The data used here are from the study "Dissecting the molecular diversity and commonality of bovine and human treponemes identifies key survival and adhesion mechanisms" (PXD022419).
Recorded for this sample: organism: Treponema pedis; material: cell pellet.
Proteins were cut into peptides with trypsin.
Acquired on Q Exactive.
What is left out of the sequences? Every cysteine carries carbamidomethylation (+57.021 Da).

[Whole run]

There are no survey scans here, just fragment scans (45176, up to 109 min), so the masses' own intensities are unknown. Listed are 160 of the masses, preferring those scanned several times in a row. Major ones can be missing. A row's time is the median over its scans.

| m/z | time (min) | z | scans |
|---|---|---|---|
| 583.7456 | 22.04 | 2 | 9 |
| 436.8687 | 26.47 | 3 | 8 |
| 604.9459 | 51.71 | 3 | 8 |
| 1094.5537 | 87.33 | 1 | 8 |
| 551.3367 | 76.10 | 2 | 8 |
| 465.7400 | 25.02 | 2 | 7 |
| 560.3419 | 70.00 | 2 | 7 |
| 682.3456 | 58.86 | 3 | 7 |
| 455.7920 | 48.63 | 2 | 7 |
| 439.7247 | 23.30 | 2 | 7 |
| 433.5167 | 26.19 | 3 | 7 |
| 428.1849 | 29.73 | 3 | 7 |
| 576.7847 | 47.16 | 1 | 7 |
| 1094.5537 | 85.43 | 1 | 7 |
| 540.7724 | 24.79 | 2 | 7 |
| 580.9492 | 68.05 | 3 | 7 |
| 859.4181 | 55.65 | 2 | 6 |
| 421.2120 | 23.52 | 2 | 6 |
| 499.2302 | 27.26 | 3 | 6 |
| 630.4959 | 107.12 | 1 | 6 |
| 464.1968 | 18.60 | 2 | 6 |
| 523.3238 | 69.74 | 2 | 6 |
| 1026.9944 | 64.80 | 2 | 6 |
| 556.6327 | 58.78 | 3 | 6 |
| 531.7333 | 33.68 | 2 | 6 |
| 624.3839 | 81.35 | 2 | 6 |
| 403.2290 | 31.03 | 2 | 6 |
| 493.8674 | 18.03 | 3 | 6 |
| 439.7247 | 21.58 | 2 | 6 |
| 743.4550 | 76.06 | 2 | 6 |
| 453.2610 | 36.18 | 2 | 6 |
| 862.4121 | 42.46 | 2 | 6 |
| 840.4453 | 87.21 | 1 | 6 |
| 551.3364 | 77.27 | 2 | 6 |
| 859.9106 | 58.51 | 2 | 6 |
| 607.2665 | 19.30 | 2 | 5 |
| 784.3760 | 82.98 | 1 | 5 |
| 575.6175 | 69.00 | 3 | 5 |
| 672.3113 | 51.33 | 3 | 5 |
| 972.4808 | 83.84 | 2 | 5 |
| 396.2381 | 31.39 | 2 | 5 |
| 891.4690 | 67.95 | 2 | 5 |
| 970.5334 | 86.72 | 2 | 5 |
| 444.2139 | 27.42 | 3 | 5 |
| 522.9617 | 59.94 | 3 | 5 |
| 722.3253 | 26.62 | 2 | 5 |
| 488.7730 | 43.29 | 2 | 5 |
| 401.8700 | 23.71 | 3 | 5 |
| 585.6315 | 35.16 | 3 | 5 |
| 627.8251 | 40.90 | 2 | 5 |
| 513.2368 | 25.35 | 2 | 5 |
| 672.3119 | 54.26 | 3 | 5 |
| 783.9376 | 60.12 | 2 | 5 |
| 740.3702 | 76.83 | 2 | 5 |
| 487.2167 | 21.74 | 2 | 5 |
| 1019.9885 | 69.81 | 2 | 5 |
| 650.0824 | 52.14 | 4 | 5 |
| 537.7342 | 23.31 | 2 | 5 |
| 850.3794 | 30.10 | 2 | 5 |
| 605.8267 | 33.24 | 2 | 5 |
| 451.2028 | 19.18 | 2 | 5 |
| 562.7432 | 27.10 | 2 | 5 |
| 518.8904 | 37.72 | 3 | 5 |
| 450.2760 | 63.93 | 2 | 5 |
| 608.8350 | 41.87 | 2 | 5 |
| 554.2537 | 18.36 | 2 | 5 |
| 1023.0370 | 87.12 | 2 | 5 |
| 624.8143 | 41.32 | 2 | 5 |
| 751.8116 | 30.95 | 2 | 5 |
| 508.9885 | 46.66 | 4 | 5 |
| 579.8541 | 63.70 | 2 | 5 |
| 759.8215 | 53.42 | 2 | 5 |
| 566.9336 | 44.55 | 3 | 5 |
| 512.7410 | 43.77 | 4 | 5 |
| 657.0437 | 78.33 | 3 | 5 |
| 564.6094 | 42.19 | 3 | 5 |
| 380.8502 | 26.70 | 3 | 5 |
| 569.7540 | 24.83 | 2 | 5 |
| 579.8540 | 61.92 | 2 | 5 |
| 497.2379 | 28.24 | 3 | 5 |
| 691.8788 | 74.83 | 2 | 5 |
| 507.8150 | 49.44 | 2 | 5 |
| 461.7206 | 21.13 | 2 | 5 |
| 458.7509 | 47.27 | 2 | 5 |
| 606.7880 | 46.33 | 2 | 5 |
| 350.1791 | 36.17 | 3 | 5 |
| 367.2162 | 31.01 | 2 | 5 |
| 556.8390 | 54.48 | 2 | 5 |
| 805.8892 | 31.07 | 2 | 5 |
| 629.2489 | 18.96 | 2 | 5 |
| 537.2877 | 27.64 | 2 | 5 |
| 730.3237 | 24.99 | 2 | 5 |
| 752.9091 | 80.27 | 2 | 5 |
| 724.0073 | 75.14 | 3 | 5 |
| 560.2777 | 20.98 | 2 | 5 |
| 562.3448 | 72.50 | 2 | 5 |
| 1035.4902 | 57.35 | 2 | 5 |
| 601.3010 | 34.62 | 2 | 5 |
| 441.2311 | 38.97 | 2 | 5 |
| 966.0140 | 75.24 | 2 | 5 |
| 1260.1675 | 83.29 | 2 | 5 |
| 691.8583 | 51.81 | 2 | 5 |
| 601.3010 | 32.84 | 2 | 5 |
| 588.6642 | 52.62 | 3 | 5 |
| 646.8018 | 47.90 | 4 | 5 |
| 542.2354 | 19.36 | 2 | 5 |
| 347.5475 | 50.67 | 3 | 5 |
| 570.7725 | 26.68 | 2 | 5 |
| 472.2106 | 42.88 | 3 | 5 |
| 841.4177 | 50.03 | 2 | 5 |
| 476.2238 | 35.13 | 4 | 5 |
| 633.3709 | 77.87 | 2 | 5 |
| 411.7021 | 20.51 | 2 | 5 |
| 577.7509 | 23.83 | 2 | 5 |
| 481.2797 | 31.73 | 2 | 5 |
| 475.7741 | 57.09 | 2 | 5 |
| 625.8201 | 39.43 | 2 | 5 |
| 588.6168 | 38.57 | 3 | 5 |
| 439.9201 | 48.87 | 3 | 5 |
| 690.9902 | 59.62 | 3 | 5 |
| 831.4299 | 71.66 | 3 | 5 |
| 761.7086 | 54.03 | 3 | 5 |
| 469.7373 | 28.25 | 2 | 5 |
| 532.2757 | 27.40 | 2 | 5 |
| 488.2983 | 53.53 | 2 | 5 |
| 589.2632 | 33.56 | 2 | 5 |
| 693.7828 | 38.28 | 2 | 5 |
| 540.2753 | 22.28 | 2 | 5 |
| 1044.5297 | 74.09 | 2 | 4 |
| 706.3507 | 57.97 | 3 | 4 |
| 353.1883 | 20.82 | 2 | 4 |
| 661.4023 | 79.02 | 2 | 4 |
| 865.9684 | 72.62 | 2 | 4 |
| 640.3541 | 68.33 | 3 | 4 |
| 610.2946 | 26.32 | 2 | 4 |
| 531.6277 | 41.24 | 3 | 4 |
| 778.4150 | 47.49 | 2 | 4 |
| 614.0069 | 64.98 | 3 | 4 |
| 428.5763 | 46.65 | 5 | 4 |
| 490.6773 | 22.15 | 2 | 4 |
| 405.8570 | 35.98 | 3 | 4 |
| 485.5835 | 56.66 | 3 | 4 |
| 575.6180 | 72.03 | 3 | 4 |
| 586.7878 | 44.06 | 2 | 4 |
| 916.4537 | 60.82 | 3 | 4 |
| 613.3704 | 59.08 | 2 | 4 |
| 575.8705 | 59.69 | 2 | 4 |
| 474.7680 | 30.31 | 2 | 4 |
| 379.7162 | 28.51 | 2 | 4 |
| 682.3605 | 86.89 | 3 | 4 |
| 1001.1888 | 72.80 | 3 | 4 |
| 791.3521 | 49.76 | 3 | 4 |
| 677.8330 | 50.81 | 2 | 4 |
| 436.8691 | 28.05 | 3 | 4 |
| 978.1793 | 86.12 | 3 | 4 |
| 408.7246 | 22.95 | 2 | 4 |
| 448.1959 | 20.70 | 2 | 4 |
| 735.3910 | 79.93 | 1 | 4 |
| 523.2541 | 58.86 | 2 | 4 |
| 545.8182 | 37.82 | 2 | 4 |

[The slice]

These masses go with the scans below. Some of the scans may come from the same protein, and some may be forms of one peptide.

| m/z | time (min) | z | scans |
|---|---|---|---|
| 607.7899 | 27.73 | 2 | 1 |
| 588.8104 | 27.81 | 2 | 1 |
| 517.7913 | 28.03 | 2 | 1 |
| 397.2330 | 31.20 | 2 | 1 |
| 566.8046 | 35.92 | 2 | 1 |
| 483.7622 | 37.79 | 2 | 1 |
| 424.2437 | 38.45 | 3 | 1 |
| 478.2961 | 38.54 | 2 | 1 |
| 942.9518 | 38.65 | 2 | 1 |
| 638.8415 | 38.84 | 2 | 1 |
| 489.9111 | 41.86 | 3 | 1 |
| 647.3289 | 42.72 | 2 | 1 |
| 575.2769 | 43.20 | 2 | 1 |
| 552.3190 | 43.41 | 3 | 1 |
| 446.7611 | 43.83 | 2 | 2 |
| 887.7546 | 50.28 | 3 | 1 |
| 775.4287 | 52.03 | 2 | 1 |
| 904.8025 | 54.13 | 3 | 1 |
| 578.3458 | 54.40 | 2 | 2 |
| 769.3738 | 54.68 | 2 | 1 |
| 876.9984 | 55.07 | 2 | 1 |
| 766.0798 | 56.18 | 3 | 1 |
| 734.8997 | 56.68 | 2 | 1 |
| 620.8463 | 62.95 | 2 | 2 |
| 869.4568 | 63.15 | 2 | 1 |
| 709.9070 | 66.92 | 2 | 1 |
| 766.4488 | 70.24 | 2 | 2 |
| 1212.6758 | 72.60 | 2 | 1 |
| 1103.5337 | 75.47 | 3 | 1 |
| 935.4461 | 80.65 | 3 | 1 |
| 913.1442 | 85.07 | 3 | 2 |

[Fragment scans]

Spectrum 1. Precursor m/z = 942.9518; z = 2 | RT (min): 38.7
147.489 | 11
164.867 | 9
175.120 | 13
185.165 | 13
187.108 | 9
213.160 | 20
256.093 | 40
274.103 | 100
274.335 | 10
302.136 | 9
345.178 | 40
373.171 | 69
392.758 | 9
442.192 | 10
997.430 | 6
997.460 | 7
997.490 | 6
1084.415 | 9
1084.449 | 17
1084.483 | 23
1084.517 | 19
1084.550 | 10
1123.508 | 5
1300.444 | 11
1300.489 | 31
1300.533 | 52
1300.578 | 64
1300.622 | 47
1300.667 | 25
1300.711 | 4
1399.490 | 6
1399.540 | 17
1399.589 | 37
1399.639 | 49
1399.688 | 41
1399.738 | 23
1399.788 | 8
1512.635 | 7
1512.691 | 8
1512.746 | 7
Peptide: ASDVIVSESSGFSSNAATR (prob. 90%)
Annotation: 175.120 y1 | 185.165 int. VI-CO | 187.108 int. VS | 213.160 int. VI | 256.093 b3-H2O | 274.103 b3 | 302.136 int. SDV | 345.178 a4 | 373.171 b4 | 997.460 y10 | 1084.517 y11 | 1300.578 y13 | 1399.639 y14 | 1512.746 y15

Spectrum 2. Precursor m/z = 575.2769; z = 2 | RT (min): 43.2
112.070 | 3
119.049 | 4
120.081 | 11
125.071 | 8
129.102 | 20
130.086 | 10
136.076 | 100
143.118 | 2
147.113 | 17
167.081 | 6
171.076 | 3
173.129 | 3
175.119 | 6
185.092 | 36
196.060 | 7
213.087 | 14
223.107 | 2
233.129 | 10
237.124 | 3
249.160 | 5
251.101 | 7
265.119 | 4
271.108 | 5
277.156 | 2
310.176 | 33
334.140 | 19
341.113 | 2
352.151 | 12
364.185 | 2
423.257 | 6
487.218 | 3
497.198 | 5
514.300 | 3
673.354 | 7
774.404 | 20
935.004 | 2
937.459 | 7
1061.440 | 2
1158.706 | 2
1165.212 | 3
Peptide: DPYTSYIYK (prob. 99%)
Annotation: 129.102 y1-H2O | 130.086 y1-NH3 | 136.076 imm(Y) | 147.113 y1 | 185.092 a2 | 213.087 b2 | 223.107 int. SY-CO | 237.124 int. YT-CO | 249.160 int. YI-CO | 251.101 int. SY | 265.119 int. YT | 277.156 int. YI | 310.176 y2 | 334.140 int. YTS-H2O | 352.151 int. YTS | 364.185 int. SYI | 423.257 y3 | 673.354 y5 | 774.404 y6 | 937.459 y7

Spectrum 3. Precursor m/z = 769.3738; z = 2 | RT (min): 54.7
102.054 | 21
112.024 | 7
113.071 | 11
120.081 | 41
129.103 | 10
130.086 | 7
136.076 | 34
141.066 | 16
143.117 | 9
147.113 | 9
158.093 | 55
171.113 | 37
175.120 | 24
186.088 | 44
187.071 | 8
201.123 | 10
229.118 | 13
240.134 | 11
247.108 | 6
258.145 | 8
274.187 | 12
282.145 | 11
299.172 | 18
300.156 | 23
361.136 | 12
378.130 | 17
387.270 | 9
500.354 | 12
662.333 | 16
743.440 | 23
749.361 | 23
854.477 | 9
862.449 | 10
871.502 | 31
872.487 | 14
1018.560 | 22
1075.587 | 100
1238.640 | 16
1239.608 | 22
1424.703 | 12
Peptide: NALDFDLSGTDIEK (prob. 90%)
Annotation: 102.054 imm(E) | 120.081 imm(F) | 129.103 y1-H2O | 130.086 y1-NH3 | 147.113 y1 | 158.093 a2 | 186.088 b2 | 258.145 y2-H2O | 282.145 b3-NH3 | 299.172 b3 | 300.156 int. ALD | 361.136 int. SGTD | 378.130 int. DFD | 662.333 y6 | 749.361 y7 | 862.449 y8

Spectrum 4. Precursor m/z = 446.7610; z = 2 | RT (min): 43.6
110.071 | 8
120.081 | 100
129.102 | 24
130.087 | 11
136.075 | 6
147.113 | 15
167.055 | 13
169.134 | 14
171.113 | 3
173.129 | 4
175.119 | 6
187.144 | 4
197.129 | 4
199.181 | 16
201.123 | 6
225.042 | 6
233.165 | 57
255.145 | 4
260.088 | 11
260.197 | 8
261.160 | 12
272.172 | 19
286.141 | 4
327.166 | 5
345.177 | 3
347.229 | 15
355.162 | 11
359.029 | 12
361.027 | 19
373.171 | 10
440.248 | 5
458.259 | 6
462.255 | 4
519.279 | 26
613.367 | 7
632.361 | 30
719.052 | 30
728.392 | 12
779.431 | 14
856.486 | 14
Peptide: LFIGDSLK (prob. 99%)
Annotation: 120.081 imm(F) | 129.102 y1-H2O | 130.087 y1-NH3 | 147.113 y1 | 171.113 int. IG | 173.129 int. SL-CO | 201.123 int. SL | 233.165 a2 | 260.088 int. GDS | 260.197 y2 | 261.160 b2 | 286.141 int. IGD | 347.229 y3 | 373.171 int. IGDS | 462.255 y4 | 519.279 y5 | 632.361 y6 | 728.392 b7-H2O | 779.431 y7

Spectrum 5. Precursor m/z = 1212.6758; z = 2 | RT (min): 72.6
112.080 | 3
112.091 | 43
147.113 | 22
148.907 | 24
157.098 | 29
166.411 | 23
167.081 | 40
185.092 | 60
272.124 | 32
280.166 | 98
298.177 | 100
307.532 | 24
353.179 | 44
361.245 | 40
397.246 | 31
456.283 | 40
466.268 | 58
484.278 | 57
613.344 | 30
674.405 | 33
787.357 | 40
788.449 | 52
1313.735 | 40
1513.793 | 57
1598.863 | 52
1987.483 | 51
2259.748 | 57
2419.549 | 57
Peptide: VSPSLVLNTEAGNQIINLAETLK (prob. 90%)
Annotation: 147.113 y1 | 272.124 int. SPS | 280.166 int. PSL-H2O | 298.177 int. PSL | 353.179 b4-H2O | 361.245 y3 | 397.246 int. PSLV | 456.283 a5 | 466.268 b5-H2O | 484.278 b5 | 674.405 y6 | 788.449 y7 | 1313.735 y12

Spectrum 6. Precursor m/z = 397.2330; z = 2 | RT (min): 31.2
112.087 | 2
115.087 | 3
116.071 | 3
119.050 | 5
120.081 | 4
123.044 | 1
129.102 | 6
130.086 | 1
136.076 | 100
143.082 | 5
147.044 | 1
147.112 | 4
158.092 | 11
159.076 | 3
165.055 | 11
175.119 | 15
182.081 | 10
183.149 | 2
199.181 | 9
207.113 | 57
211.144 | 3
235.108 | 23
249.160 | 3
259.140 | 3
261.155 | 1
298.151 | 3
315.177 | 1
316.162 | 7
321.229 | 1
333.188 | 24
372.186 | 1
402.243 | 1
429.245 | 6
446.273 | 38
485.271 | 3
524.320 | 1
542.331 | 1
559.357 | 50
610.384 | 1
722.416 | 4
Peptide: AYLIGTR (prob. 99%)
Annotation: 112.087 imm(R-NH3) | 136.076 imm(Y) | 158.092 y1-NH3 | 159.076 int. GT | 175.119 y1 | 207.113 a2 | 235.108 b2 | 259.140 y2-NH3 | 315.177 y3-H2O | 316.162 y3-NH3 | 333.188 y3 | 429.245 y4-NH3 | 446.273 y4 | 542.331 y5-NH3 | 559.357 y5 | 722.416 y6

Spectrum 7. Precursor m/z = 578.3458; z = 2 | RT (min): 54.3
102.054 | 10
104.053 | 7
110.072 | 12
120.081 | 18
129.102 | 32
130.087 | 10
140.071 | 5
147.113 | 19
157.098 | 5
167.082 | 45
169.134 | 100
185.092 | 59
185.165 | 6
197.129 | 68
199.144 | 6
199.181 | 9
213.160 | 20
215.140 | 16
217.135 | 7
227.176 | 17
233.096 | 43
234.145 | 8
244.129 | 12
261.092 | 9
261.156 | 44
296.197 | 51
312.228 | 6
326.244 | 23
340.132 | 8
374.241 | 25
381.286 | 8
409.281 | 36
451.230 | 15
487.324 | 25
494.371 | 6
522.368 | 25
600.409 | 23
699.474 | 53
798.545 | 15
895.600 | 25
Peptide: EMPVVILINK (prob. 99%)
Annotation: 102.054 a1 | 104.053 imm(M) | 129.102 y1-H2O | 130.087 y1-NH3 | 147.113 y1 | 233.096 a2 | 244.129 y2-NH3 | 261.092 b2 | 261.156 y2 | 296.197 int. PVV | 312.228 int. VVI | 326.244 int. VIL | 340.132 b3-H2O | 374.241 y3 | 409.281 int. PVVI | 487.324 y4 | 522.368 int. PVVIL | 600.409 y5 | 699.474 y6 | 798.545 y7 | 895.600 y8

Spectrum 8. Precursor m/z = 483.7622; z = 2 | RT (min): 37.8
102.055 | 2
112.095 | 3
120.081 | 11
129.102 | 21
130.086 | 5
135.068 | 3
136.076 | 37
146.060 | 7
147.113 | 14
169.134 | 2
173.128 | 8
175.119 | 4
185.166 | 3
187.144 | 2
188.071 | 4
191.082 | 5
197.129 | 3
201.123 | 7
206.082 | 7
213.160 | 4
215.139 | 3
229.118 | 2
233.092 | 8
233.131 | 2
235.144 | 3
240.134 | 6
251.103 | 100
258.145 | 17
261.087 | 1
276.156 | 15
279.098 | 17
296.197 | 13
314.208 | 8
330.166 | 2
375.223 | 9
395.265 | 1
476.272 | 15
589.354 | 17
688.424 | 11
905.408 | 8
Peptide: DYVLTVEK (prob. 99%)
Annotation: 102.055 imm(E) | 129.102 y1-H2O | 130.086 y1-NH3 | 136.076 imm(Y) | 147.113 y1 | 173.128 int. TV-CO | 185.166 int. VL-CO | 187.144 int. LT-CO | 197.129 int. LT-H2O | 201.123 int. TV | 213.160 int. VL | 215.139 int. LT | 229.118 int. VE | 251.103 a2 | 258.145 y2-H2O | 261.087 b2-H2O | 276.156 y2 | 279.098 b2 | 296.197 int. VLT-H2O | 314.208 int. VLT | 330.166 int. TVE | 375.223 y3 | 476.272 y4 | 589.354 y5 | 688.424 y6

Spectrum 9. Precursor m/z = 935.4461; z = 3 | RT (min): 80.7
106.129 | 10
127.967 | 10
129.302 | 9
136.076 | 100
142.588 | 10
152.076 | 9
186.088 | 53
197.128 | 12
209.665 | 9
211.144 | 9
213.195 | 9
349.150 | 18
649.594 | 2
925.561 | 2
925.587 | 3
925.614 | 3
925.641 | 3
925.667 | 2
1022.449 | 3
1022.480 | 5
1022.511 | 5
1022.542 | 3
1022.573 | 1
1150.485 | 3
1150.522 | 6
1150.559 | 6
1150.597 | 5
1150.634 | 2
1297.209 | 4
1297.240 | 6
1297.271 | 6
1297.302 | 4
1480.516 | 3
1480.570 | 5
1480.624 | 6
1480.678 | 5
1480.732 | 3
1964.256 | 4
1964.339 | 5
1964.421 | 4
Peptide: ANYVDEVDTELLYQGAMEGMLNSLK selected as M+1 (prob. 50%); or another sequence or form (prob. 50%)
Annotation: 136.076 imm(Y) | 186.088 b2 | 349.150 b3 | 1022.511 y9 | 1150.559 y11

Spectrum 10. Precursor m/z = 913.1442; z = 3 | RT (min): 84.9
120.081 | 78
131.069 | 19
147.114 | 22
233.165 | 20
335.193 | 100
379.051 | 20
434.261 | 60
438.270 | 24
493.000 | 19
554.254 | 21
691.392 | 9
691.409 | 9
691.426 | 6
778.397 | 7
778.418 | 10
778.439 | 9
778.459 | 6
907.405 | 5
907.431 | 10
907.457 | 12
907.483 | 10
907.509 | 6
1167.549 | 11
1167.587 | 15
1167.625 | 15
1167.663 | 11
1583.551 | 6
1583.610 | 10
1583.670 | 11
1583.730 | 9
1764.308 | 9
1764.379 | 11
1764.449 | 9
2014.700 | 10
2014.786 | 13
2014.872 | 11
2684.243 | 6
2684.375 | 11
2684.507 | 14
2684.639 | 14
Peptide: DNPGGLITSSIEVSSIFLESGTVVSTK (prob. 90%)
Annotation: 120.081 imm(F) | 147.114 y1 | 335.193 y3 | 434.261 y4 | 438.270 int. PGGLI | 554.254 b6 | 691.392 y7 | 778.439 y8 | 907.457 precursor-NH3+++ | 907.483 y9 | 1167.549 b12-NH3 | 1167.625 y11

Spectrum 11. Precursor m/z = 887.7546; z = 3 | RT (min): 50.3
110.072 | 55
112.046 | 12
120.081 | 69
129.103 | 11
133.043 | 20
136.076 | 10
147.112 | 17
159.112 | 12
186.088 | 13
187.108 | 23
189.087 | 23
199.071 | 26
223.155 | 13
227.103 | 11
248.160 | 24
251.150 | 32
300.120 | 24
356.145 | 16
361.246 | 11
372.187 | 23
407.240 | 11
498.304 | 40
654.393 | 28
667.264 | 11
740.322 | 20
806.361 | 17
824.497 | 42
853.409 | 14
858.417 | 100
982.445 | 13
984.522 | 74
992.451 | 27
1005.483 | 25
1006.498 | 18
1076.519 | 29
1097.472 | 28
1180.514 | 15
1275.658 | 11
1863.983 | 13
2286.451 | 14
Peptide: no peptide assigned

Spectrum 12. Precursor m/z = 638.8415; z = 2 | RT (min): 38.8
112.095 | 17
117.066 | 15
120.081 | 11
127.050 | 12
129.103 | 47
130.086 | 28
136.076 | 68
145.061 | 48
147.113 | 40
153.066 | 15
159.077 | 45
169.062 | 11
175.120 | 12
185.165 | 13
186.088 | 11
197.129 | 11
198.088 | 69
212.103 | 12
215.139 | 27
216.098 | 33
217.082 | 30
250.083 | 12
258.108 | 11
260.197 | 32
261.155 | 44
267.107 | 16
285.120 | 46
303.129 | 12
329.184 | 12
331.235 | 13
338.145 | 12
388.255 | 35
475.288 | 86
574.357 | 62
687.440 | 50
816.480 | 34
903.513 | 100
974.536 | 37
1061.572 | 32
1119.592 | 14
Peptide: GSASASEIVSGALK (prob. 99%)
Annotation: 117.066 a2 | 127.050 b2-H2O | 129.103 y1-H2O | 130.086 y1-NH3 | 145.061 b2 | 147.113 y1 | 159.077 int. SA | 198.088 b3-H2O | 216.098 b3 | 217.082 int. SE | 260.197 y2 | 285.120 b4-H2O | 303.129 b4 | 329.184 int. SGAL | 331.235 y3 | 388.255 y4 | 475.288 y5 | 574.357 y6 | 687.440 y7 | 816.480 y8 | 903.513 y9

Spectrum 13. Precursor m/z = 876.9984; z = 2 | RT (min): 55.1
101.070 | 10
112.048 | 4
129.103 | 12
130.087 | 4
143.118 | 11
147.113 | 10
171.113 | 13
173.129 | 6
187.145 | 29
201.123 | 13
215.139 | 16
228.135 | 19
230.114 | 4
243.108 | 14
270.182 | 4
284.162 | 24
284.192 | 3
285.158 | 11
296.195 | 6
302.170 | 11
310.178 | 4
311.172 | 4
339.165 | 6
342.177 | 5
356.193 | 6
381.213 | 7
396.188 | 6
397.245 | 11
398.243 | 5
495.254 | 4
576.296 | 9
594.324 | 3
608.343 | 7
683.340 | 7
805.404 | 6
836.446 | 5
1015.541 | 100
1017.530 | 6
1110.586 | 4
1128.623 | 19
Peptide: GLVQNIIPLTQNESVK (prob. 99%)
Annotation: 101.070 imm(Q) | 129.103 y1-H2O | 130.087 y1-NH3 | 143.118 a2 | 147.113 y1 | 171.113 b2 | 187.145 int. LT-CO | 215.139 int. LT | 228.135 int. VQ | 230.114 int. TQ | 243.108 int. QN | 270.182 b3 | 342.177 int. VQN | 356.193 int. QNI | 381.213 b4-NH3 | 398.243 b4 | 495.254 b5-NH3 | 576.296 y5 | 608.343 b6-NH3 | 683.340 int. PLTQNE | 805.404 y7 | 1015.541 y9 | 1128.623 y10

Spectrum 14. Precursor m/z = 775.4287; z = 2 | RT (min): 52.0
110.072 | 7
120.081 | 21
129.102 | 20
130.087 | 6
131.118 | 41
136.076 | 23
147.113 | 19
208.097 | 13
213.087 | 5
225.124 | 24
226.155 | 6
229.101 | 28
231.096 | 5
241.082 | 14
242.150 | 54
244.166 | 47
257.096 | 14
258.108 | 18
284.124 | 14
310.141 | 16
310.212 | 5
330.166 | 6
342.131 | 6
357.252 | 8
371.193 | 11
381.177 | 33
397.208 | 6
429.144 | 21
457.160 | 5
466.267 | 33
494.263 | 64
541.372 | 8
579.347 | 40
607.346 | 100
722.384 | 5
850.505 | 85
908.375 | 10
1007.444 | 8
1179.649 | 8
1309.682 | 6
Peptide: IQETDLPPDALLPK (prob. 99%)
Annotation: 129.102 y1-H2O | 130.087 y1-NH3 | 147.113 y1 | 225.124 b2-NH3 | 226.155 y2-H2O | 242.150 b2 | 244.166 y2 | 284.124 int. PDA | 310.141 int. PPD | 330.166 int. TDL | 357.252 y3 | 371.193 b3 | 381.177 int. PPDA | 397.208 int. PDAL | 494.263 int. PPDAL | 541.372 y5 | 607.346 int. PPDALL | 850.505 y8

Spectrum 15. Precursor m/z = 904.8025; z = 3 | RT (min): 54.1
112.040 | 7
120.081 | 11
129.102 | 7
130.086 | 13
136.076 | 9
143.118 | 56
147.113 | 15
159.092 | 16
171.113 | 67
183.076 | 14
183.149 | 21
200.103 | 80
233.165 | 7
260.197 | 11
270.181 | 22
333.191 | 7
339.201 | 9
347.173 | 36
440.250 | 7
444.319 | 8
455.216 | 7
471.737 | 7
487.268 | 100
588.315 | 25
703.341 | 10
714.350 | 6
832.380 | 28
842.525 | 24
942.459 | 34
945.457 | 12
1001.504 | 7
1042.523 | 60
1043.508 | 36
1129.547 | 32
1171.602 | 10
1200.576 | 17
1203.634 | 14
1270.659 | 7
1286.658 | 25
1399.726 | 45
Peptide: AVVSTPERPAYVEIASPIEDTPGWK (prob. 99%)
Annotation: 129.102 y1-H2O | 130.086 y1-NH3 | 136.076 imm(Y) | 143.118 a2 | 147.113 y1 | 159.092 imm(W) | 171.113 b2 | 270.181 b3 | 333.191 y2 | 339.201 b4-H2O | 440.250 b5-H2O | 455.216 int. PIED | 487.268 y4 | 588.315 y5 | 703.341 y6 | 832.380 y7 | 945.457 y8 | 1042.523 y9 | 1129.547 y10 | 1171.602 b11 | 1200.576 y11 | 1270.659 b12 | 1399.726 b13

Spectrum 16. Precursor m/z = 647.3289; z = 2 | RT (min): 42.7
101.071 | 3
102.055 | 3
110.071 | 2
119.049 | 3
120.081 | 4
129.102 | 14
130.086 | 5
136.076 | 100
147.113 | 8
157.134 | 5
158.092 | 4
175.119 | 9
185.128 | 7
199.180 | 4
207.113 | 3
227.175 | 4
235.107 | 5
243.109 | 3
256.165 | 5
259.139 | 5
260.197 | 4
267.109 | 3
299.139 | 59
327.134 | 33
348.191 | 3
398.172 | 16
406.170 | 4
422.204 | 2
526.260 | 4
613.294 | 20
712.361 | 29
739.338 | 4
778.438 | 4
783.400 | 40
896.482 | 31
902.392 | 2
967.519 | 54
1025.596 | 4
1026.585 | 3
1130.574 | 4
Peptide: YYALAVSSYTR (prob. 99%)
Annotation: 136.076 imm(Y) | 157.134 int. AL-CO | 158.092 y1-NH3 | 175.119 y1 | 185.128 int. AL | 207.113 int. YA-CO | 235.107 int. YA | 256.165 int. ALA | 259.139 y2-NH3 | 299.139 a2 | 327.134 b2 | 348.191 int. YAL | 398.172 b3 | 422.204 y3-NH3 | 526.260 y4 | 613.294 y5 | 712.361 y6 | 783.400 y7 | 896.482 y8 | 967.519 y9 | 1130.574 y10

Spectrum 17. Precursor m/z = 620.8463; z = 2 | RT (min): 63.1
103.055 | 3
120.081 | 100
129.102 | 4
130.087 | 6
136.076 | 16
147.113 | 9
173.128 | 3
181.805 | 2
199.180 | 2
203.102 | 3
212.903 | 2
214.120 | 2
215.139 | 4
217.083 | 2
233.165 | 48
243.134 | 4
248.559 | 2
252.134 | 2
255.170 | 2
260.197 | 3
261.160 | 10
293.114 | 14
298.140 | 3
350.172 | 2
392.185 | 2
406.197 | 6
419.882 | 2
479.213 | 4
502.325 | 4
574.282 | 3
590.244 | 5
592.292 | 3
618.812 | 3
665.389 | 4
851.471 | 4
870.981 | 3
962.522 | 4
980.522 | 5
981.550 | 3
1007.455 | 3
Peptide: FLESVYELIK (prob. 99%)
Annotation: 120.081 imm(F) | 129.102 y1-H2O | 130.087 y1-NH3 | 136.076 imm(Y) | 147.113 y1 | 215.139 int. LE-CO | 217.083 int. ES | 233.165 a2 | 243.134 int. LE | 260.197 y2 | 261.160 b2 | 293.114 int. YE | 350.172 int. SVY | 392.185 int. VYE | 406.197 int. YEL | 479.213 int. ESVY | 502.325 y4 | 665.389 y5 | 962.522 y8-H2O | 980.522 y8

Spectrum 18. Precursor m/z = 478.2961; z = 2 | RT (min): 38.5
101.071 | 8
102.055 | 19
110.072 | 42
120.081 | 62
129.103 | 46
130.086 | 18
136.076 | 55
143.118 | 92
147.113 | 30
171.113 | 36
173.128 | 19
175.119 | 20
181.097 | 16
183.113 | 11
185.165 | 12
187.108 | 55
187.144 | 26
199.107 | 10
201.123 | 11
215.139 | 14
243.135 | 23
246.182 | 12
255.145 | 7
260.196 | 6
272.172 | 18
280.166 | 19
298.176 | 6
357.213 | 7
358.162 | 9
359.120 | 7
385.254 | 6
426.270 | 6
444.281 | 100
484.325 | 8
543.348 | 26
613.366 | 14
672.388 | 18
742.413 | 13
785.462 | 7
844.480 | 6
Peptide: AVIEVPTVK (prob. 99%)
Annotation: 102.055 imm(E) | 129.103 y1-H2O | 130.086 y1-NH3 | 143.118 a2 | 147.113 y1 | 171.113 b2 | 246.182 y2 | 280.166 int. VPT-H2O | 298.176 int. VPT | 426.270 y4-H2O | 444.281 y4 | 543.348 y5 | 672.388 y6
Likely interfering peptide: DVEEVLPR/2 at m/z 478.76, with 175.119 y1 | 272.172 y2 | 385.254 y3 | 484.325 y4 | 613.366 y5 | 742.413 y6

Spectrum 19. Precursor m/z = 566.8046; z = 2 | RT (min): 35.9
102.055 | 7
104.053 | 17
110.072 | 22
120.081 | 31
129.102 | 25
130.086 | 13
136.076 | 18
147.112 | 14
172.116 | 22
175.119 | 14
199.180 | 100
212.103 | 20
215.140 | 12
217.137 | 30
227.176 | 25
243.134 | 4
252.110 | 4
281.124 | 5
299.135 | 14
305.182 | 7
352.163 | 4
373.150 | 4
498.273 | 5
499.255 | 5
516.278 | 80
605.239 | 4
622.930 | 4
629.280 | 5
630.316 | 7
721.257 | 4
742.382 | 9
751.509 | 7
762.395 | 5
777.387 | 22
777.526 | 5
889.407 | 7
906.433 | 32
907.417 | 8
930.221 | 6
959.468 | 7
Peptide: LIEFNPNSAK (prob. 99%)
Annotation: 102.055 imm(E) | 120.081 imm(F) | 129.102 y1-H2O | 130.086 y1-NH3 | 147.112 y1 | 199.180 a2 | 212.103 int. NP | 215.140 int. IE-CO | 227.176 b2 | 243.134 int. IE | 281.124 int. PNS-H2O | 299.135 int. PNS | 305.182 y3 | 498.273 y5-H2O | 499.255 y5-NH3 | 516.278 y5 | 630.316 y6 | 777.387 y7 | 889.407 y8-NH3 | 906.433 y8

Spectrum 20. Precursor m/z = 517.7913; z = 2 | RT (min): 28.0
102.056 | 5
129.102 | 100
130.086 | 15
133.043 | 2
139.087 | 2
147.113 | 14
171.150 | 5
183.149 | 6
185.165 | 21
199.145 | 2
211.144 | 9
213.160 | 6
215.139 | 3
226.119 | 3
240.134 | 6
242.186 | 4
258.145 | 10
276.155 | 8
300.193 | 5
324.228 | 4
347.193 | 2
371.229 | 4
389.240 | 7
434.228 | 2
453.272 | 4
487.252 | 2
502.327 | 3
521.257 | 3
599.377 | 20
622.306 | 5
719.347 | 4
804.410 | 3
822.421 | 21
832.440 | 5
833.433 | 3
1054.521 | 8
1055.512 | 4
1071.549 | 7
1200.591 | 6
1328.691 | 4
Peptide: VISLTSSAEK (prob. 99%)
Annotation: 102.056 imm(E) | 129.102 y1-H2O | 130.086 y1-NH3 | 147.113 y1 | 185.165 a2 | 213.160 b2 | 258.145 y2-H2O | 276.155 y2 | 300.193 b3 | 347.193 y3 | 434.228 y4 | 521.257 y5 | 622.306 y6 | 804.410 y8-H2O | 822.421 y8

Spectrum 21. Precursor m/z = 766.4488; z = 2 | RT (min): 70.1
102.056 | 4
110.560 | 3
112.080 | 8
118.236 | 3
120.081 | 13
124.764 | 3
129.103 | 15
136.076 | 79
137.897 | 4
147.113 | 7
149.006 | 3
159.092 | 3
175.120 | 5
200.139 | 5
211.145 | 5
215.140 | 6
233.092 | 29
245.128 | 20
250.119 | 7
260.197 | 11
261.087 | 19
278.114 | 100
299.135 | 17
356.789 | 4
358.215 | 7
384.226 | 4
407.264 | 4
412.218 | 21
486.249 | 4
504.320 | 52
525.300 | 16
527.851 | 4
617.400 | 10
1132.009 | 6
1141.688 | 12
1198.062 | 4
Peptide: YNIPSNLILPFIK (prob. 99%)
Annotation: 120.081 imm(F) | 129.103 y1-H2O | 136.076 imm(Y) | 147.113 y1 | 211.145 int. IP | 245.128 int. PF | 250.119 a2 | 260.197 y2 | 261.087 b2-NH3 | 278.114 b2 | 299.135 int. PSN | 358.215 int. LPF | 407.264 y3 | 412.218 int. NIPS | 504.320 y4 | 525.300 int. PSNLI | 617.400 y5 | 1141.688 y10

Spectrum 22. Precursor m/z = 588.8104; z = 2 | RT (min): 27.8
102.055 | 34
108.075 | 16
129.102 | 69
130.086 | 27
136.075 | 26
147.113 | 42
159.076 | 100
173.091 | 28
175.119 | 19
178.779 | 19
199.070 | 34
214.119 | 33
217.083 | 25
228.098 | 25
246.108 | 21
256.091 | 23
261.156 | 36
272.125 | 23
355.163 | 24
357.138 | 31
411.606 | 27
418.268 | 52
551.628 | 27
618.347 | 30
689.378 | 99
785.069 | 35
Peptide: TGSELAAEATVK (prob. 99%)
Annotation: 102.055 imm(E) | 129.102 y1-H2O | 130.086 y1-NH3 | 147.113 y1 | 159.076 b2 | 173.091 int. AT | 199.070 int. SE-H2O | 217.083 int. SE | 228.098 b3-H2O | 246.108 b3 | 272.125 int. AAE | 357.138 b4-H2O | 418.268 y4 | 618.347 y6 | 689.378 y7

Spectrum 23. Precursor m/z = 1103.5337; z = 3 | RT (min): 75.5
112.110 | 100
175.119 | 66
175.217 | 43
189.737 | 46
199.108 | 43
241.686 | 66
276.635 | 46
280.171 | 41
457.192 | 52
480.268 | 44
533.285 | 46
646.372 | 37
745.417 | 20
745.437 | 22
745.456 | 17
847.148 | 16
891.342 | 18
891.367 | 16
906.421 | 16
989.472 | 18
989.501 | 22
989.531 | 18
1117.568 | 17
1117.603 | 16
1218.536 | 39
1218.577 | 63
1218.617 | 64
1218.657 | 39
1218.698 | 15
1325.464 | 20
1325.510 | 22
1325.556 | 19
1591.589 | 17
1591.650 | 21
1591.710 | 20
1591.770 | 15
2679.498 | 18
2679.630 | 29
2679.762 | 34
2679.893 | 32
Peptide: AGLQSGDYITEIDGTPTEEITQEDVLNMLR (prob. 60%); or another sequence or form (prob. 40%)
Annotation: 175.119 y1 | 457.192 int. PTEE | 533.285 y4 | 646.372 y5 | 745.437 y6 | 989.501 y8 | 1117.568 y9 | 1218.617 y10

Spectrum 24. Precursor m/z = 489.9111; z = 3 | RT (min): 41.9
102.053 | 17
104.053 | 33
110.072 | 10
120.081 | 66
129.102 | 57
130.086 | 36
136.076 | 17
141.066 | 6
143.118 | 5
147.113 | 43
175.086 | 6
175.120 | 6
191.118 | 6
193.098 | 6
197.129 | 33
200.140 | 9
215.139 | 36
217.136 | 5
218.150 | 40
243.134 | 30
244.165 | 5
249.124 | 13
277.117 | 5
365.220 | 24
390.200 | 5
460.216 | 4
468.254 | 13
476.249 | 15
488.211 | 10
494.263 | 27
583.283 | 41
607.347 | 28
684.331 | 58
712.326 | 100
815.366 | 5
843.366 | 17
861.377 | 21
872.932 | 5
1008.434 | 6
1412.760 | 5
Peptide: ELSRDEMLEFAK (prob. 99%)
Annotation: 104.053 imm(M) | 120.081 imm(F) | 129.102 y1-H2O | 130.086 y1-NH3 | 147.113 y1 | 200.140 y2-H2O | 215.139 a2 | 218.150 y2 | 243.134 b2 | 249.124 int. EF-CO | 277.117 int. EF | 365.220 y3 | 390.200 int. LEF | 468.254 b4-H2O | 476.249 y4-H2O | 488.211 int. SRDE | 494.263 y4 | 583.283 b5-H2O | 607.347 y5 | 712.326 b6-H2O | 843.366 b7-H2O | 861.377 b7

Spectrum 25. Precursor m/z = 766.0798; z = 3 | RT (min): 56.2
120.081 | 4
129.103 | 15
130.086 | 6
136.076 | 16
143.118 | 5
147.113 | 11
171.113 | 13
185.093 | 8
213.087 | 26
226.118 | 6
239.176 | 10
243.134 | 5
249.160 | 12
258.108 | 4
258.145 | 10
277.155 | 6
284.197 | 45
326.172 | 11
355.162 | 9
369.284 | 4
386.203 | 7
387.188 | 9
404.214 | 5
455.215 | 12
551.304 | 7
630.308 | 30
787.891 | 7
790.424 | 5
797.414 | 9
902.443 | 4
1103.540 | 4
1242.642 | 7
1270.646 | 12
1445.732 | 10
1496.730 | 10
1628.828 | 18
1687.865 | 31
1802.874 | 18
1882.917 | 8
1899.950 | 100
Peptide: LGILPDLEVSRPQFTPEQEK (prob. 99%)
Annotation: 120.081 imm(F) | 129.103 y1-H2O | 130.086 y1-NH3 | 143.118 a2 | 147.113 y1 | 171.113 b2 | 185.093 int. PD-CO | 213.087 int. PD | 226.118 int. PQ | 243.134 int. LE | 258.108 int. EQ | 258.145 y2-H2O | 284.197 b3 | 326.172 int. LPD | 355.162 int. PEQ | 386.203 y3-H2O | 387.188 y3-NH3 | 404.214 y3 | 455.215 int. PDLE | 630.308 y5 | 787.891 y13++ | 1103.540 y9 | 1445.732 y12 | 1687.865 y14 | 1882.917 y16-NH3 | 1899.950 y16

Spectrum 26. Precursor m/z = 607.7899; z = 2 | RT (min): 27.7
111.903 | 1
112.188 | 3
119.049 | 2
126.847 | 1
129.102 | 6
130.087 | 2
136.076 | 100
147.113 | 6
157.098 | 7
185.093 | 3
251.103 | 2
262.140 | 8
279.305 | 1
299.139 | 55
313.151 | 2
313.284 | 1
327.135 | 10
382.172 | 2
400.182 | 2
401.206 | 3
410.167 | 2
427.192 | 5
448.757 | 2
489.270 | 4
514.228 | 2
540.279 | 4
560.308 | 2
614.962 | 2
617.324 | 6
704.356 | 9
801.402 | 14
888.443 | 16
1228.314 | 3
Peptide: YYSPSGANIDK (prob. 99%)
Annotation: 129.102 y1-H2O | 130.087 y1-NH3 | 136.076 imm(Y) | 147.113 y1 | 157.098 int. SP-CO | 185.093 int. SP | 251.103 int. YS | 262.140 y2 | 299.139 a2 | 313.151 int. PSGA | 327.135 b2 | 401.206 y8++ | 427.192 int. PSGAN | 489.270 y4 | 540.279 int. PSGANI | 560.308 y5 | 617.324 y6 | 704.356 y7 | 801.402 y8 | 888.443 y9

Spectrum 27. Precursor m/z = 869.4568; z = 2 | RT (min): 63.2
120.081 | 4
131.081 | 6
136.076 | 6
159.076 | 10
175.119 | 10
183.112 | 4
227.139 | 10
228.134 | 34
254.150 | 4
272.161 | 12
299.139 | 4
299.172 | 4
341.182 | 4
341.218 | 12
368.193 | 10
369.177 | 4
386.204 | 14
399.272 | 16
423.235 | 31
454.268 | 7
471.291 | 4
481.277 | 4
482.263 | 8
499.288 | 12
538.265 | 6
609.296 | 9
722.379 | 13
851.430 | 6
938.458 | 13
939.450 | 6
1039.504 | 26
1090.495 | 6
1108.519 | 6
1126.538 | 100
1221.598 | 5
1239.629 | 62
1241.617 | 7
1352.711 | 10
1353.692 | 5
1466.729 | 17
Peptide: SAINLLSTSEIADFTR (prob. 99%)
Annotation: 120.081 imm(F) | 131.081 a2 | 159.076 b2 | 175.119 y1 | 228.134 int. IN | 254.150 b3-H2O | 272.161 b3 | 299.172 int. AIN | 341.218 int. INL | 368.193 b4-H2O | 369.177 b4-NH3 | 386.204 b4 | 423.235 y3 | 471.291 a5 | 481.277 b5-H2O | 482.263 b5-NH3 | 499.288 b5 | 538.265 y4 | 609.296 y5 | 722.379 y6 | 851.430 y7 | 938.458 y8 | 1039.504 y9 | 1108.519 y10-H2O | 1126.538 y10 | 1221.598 y11-H2O | 1239.629 y11 | 1352.711 y12

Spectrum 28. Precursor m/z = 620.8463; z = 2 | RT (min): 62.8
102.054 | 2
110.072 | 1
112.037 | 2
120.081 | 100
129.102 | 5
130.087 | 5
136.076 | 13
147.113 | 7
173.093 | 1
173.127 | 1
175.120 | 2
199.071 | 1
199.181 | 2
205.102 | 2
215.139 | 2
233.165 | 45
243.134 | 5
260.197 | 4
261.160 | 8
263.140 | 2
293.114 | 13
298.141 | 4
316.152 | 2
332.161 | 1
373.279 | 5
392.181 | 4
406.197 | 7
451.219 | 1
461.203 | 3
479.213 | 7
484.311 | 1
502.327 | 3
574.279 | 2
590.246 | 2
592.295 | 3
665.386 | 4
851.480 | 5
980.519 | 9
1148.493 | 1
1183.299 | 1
The same precursor as scan 17 and at about the same time. The peaks in common include that scan's b2, y1, y2, y4, y5 and y8.
Peptide: FLESVYELIK (prob. 99%)
Annotation: 102.054 imm(E) | 120.081 imm(F) | 129.102 y1-H2O | 130.087 y1-NH3 | 136.076 imm(Y) | 147.113 y1 | 215.139 int. LE-CO | 233.165 a2 | 243.134 int. LE | 260.197 y2 | 261.160 b2 | 263.140 int. VY | 293.114 int. YE | 298.141 int. ESV-H2O | 316.152 int. ESV | 373.279 y3 | 392.181 int. VYE | 406.197 int. YEL | 479.213 int. ESVY | 484.311 y4-H2O | 502.327 y4 | 665.386 y5 | 851.480 y7 | 980.519 y8

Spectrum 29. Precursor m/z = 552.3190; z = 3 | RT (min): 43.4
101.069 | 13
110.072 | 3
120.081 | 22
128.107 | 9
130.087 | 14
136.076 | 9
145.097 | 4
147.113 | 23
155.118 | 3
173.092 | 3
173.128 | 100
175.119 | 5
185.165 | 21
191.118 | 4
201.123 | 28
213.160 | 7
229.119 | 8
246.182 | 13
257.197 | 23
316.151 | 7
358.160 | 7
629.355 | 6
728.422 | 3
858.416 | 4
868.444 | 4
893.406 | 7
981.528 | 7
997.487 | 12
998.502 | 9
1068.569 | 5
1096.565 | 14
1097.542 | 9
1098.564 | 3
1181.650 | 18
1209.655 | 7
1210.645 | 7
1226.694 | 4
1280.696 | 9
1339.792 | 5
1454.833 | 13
Peptide: TVDLEISRPGEVIVK (prob. 90%)
Annotation: 130.087 y1-NH3 | 147.113 y1 | 173.128 a2 | 185.165 int. VI-CO | 201.123 b2 | 213.160 int. VI | 229.119 int. DL | 246.182 y2 | 316.151 b3 | 358.160 int. DLE | 1068.569 b10 | 1339.792 y12 | 1454.833 y13

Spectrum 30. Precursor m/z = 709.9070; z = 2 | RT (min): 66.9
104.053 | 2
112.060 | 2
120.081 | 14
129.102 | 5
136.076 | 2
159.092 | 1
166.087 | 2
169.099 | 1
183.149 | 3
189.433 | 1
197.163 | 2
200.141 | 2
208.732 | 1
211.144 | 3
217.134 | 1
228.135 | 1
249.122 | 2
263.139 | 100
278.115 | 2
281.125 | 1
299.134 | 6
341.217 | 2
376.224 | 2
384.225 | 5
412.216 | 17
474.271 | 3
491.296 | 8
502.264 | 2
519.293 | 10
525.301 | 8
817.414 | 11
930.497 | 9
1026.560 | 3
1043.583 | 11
Peptide: KYNIPSNLILPF (prob. 99%)
Annotation: 120.081 imm(F) | 136.076 imm(Y) | 166.087 y1 | 183.149 int. IP-CO | 200.141 int. NI-CO | 211.144 int. IP | 228.135 int. NI | 263.139 y2 | 278.115 int. YN | 281.125 int. PSN-H2O | 299.134 int. PSN | 341.217 int. NLI | 376.224 y3 | 412.216 int. NIPS | 491.296 a4 | 502.264 b4-NH3 | 519.293 b4 | 525.301 int. PSNLI | 817.414 b7 | 930.497 b8 | 1026.560 b9-NH3 | 1043.583 b9

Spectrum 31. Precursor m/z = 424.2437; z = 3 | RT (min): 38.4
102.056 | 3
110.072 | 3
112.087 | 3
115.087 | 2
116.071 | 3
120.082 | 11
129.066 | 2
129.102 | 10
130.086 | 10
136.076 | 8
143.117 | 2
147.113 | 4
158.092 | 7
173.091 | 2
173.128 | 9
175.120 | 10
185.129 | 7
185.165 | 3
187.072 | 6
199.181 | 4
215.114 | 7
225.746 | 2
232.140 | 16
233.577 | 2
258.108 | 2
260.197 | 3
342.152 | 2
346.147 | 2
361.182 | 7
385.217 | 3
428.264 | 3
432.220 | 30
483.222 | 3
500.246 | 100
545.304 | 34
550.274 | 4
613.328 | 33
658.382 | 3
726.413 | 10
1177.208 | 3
Peptide: RVEDIIIAEGR (prob. 99%)
Annotation: 102.056 imm(E) | 112.087 imm(R-NH3) | 158.092 y1-NH3 | 175.120 y1 | 185.129 int. IA | 187.072 int. EG | 215.114 y2-NH3 | 232.140 y2 | 258.108 int. AEG | 361.182 y3 | 385.217 b3 | 432.220 y4 | 483.222 b4-NH3 | 500.246 b4 | 545.304 y5 | 613.328 b5 | 658.382 y6 | 726.413 b6

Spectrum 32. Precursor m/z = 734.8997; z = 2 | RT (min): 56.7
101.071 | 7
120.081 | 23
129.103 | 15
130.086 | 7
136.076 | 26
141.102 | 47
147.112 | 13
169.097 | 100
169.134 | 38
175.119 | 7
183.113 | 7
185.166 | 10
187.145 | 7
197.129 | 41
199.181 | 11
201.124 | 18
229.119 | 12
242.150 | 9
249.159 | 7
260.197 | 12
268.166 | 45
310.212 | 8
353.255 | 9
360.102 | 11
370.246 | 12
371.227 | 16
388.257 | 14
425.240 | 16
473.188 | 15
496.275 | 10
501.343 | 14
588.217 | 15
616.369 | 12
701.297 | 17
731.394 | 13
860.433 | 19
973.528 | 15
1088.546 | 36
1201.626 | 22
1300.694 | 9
Peptide: APVIDIEDDIQLK (prob. 99%)
Annotation: 101.071 imm(Q) | 129.103 y1-H2O | 130.086 y1-NH3 | 141.102 a2 | 147.112 y1 | 169.097 b2 | 169.134 int. PV-CO | 197.129 int. PV | 201.124 int. ID-CO | 229.119 int. ID | 242.150 int. IQ | 260.197 y2 | 268.166 b3 | 310.212 int. PVI | 360.102 int. EDD | 370.246 y3-H2O | 371.227 y3-NH3 | 388.257 y3 | 425.240 int. PVID | 473.188 int. DIED | 496.275 b5 | 501.343 y4 | 616.369 y5 | 731.394 y6 | 860.433 y7 | 973.528 y8 | 1088.546 y9 | 1201.626 y10 | 1300.694 y11

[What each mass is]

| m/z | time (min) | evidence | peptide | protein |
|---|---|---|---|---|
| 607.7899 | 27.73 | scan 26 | YYSPSGANIDK | Carboxyl-terminal protease (S5ZNK7) |
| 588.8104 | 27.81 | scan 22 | TGSELAAEATVK | HTH cro/C1-type domain-containing protein (S6A8A2) |
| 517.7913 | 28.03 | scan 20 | VISLTSSAEK | TPR protein (S5ZW78) |
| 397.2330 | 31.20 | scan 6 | AYLIGTR | Carboxyl-terminal protease (S5ZNK7) |
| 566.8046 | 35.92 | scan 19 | LIEFNPNSAK | Carboxyl-terminal protease (S5ZNK7) |
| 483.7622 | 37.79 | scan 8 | DYVLTVEK | HTH cro/C1-type domain-containing protein (S6A8A2) |
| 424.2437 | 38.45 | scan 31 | RVEDIIIAEGR | TPR protein (S5ZW78) |
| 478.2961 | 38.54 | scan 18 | AVIEVPTVK | Carboxyl-terminal protease (S5ZNK7) |
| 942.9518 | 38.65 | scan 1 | ASDVIVSESSGFSSNAATR | HTH cro/C1-type domain-containing protein (S6A8A2) |
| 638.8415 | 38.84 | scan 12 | GSASASEIVSGALK | Carboxyl-terminal protease (S5ZNK7) |
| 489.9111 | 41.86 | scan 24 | ELSRDEMLEFAK | Carboxyl-terminal protease (S5ZNK7) |
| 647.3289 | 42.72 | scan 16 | YYALAVSSYTR | TPR protein (S5ZW78) |
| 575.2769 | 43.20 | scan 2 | DPYTSYIYK | Carboxyl-terminal protease (S5ZNK7) |
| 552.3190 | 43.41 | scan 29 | TVDLEISRPGEVIVK | HTH cro/C1-type domain-containing protein (S6A8A2) |
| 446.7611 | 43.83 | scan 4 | LFIGDSLK | HTH cro/C1-type domain-containing protein (S6A8A2) |
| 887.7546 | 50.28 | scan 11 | unlabelled | - |
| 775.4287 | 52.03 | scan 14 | IQETDLPPDALLPK | HTH cro/C1-type domain-containing protein (S6A8A2) |
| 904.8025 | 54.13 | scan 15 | AVVSTPERPAYVEIASPIEDTPGWK | Carboxyl-terminal protease (S5ZNK7) |
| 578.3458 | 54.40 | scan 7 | EMPVVILINK | Carboxyl-terminal protease (S5ZNK7) |
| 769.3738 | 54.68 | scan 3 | NALDFDLSGTDIEK | TPR protein (S5ZW78) |
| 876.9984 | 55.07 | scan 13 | GLVQNIIPLTQNESVK | Carboxyl-terminal protease (S5ZNK7) |
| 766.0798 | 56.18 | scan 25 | LGILPDLEVSRPQFTPEQEK | Carboxyl-terminal protease (S5ZNK7) |
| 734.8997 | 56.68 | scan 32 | APVIDIEDDIQLK | Carboxyl-terminal protease (S5ZNK7) |
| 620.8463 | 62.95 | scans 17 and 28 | FLESVYELIK | Carboxyl-terminal protease (S5ZNK7) |
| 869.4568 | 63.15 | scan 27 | SAINLLSTSEIADFTR | Carboxyl-terminal protease (S5ZNK7) |
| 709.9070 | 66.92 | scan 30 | KYNIPSNLILPF | Carboxyl-terminal protease (S5ZNK7) |
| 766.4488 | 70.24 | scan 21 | YNIPSNLILPFIK | Carboxyl-terminal protease (S5ZNK7) |
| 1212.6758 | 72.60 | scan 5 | VSPSLVLNTEAGNQIINLAETLK | HTH cro/C1-type domain-containing protein (S6A8A2) |
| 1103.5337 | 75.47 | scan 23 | AGLQSGDYITEIDGTPTEEITQEDVLNMLR (uncertain) | Carboxyl-terminal protease (S5ZNK7), if the peptide is right |
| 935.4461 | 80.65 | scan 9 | ANYVDEVDTELLYQGAMEGMLNSLK selected as M+1 (uncertain) | Carboxyl-terminal protease (S5ZNK7), if the peptide is right |
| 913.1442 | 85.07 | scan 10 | DNPGGLITSSIEVSSIFLESGTVVSTK | Carboxyl-terminal protease (S5ZNK7) |

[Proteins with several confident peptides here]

- Scans 1, 4, 5, 8, 14, 22 and 29: 7 peptides of HTH cro/C1-type domain-containing protein (TPE_0978, S6A8A2, Treponema pedis). These scans cover residues 77-90, 160-167, 174-204, 237-267 and 338-352 of its 373 residues.
- Scans 2, 6, 7, 10, 12, 13, 15, 17, 18, 19, 21, 24, 25, 26, 27, 28, 30 and 32: 17 peptides of Carboxyl-terminal protease (TPE_1680, S5ZNK7, Treponema pedis). These scans cover residues 46-55, 81-89, 115-139, 195-203, 216-225, 248-274, 296-319, 324-330, 335-350, 356-402, 406-417, 422-435 and 444-456 of its 498 residues. Scans 9 and 23 may belong here too.
- Scans 3, 16, 20 and 31: 4 peptides of TPR protein (TPE_2116, S5ZW78, Treponema pedis). These scans cover residues 56-66, 118-131, 134-144 and 214-223 of its 242 residues.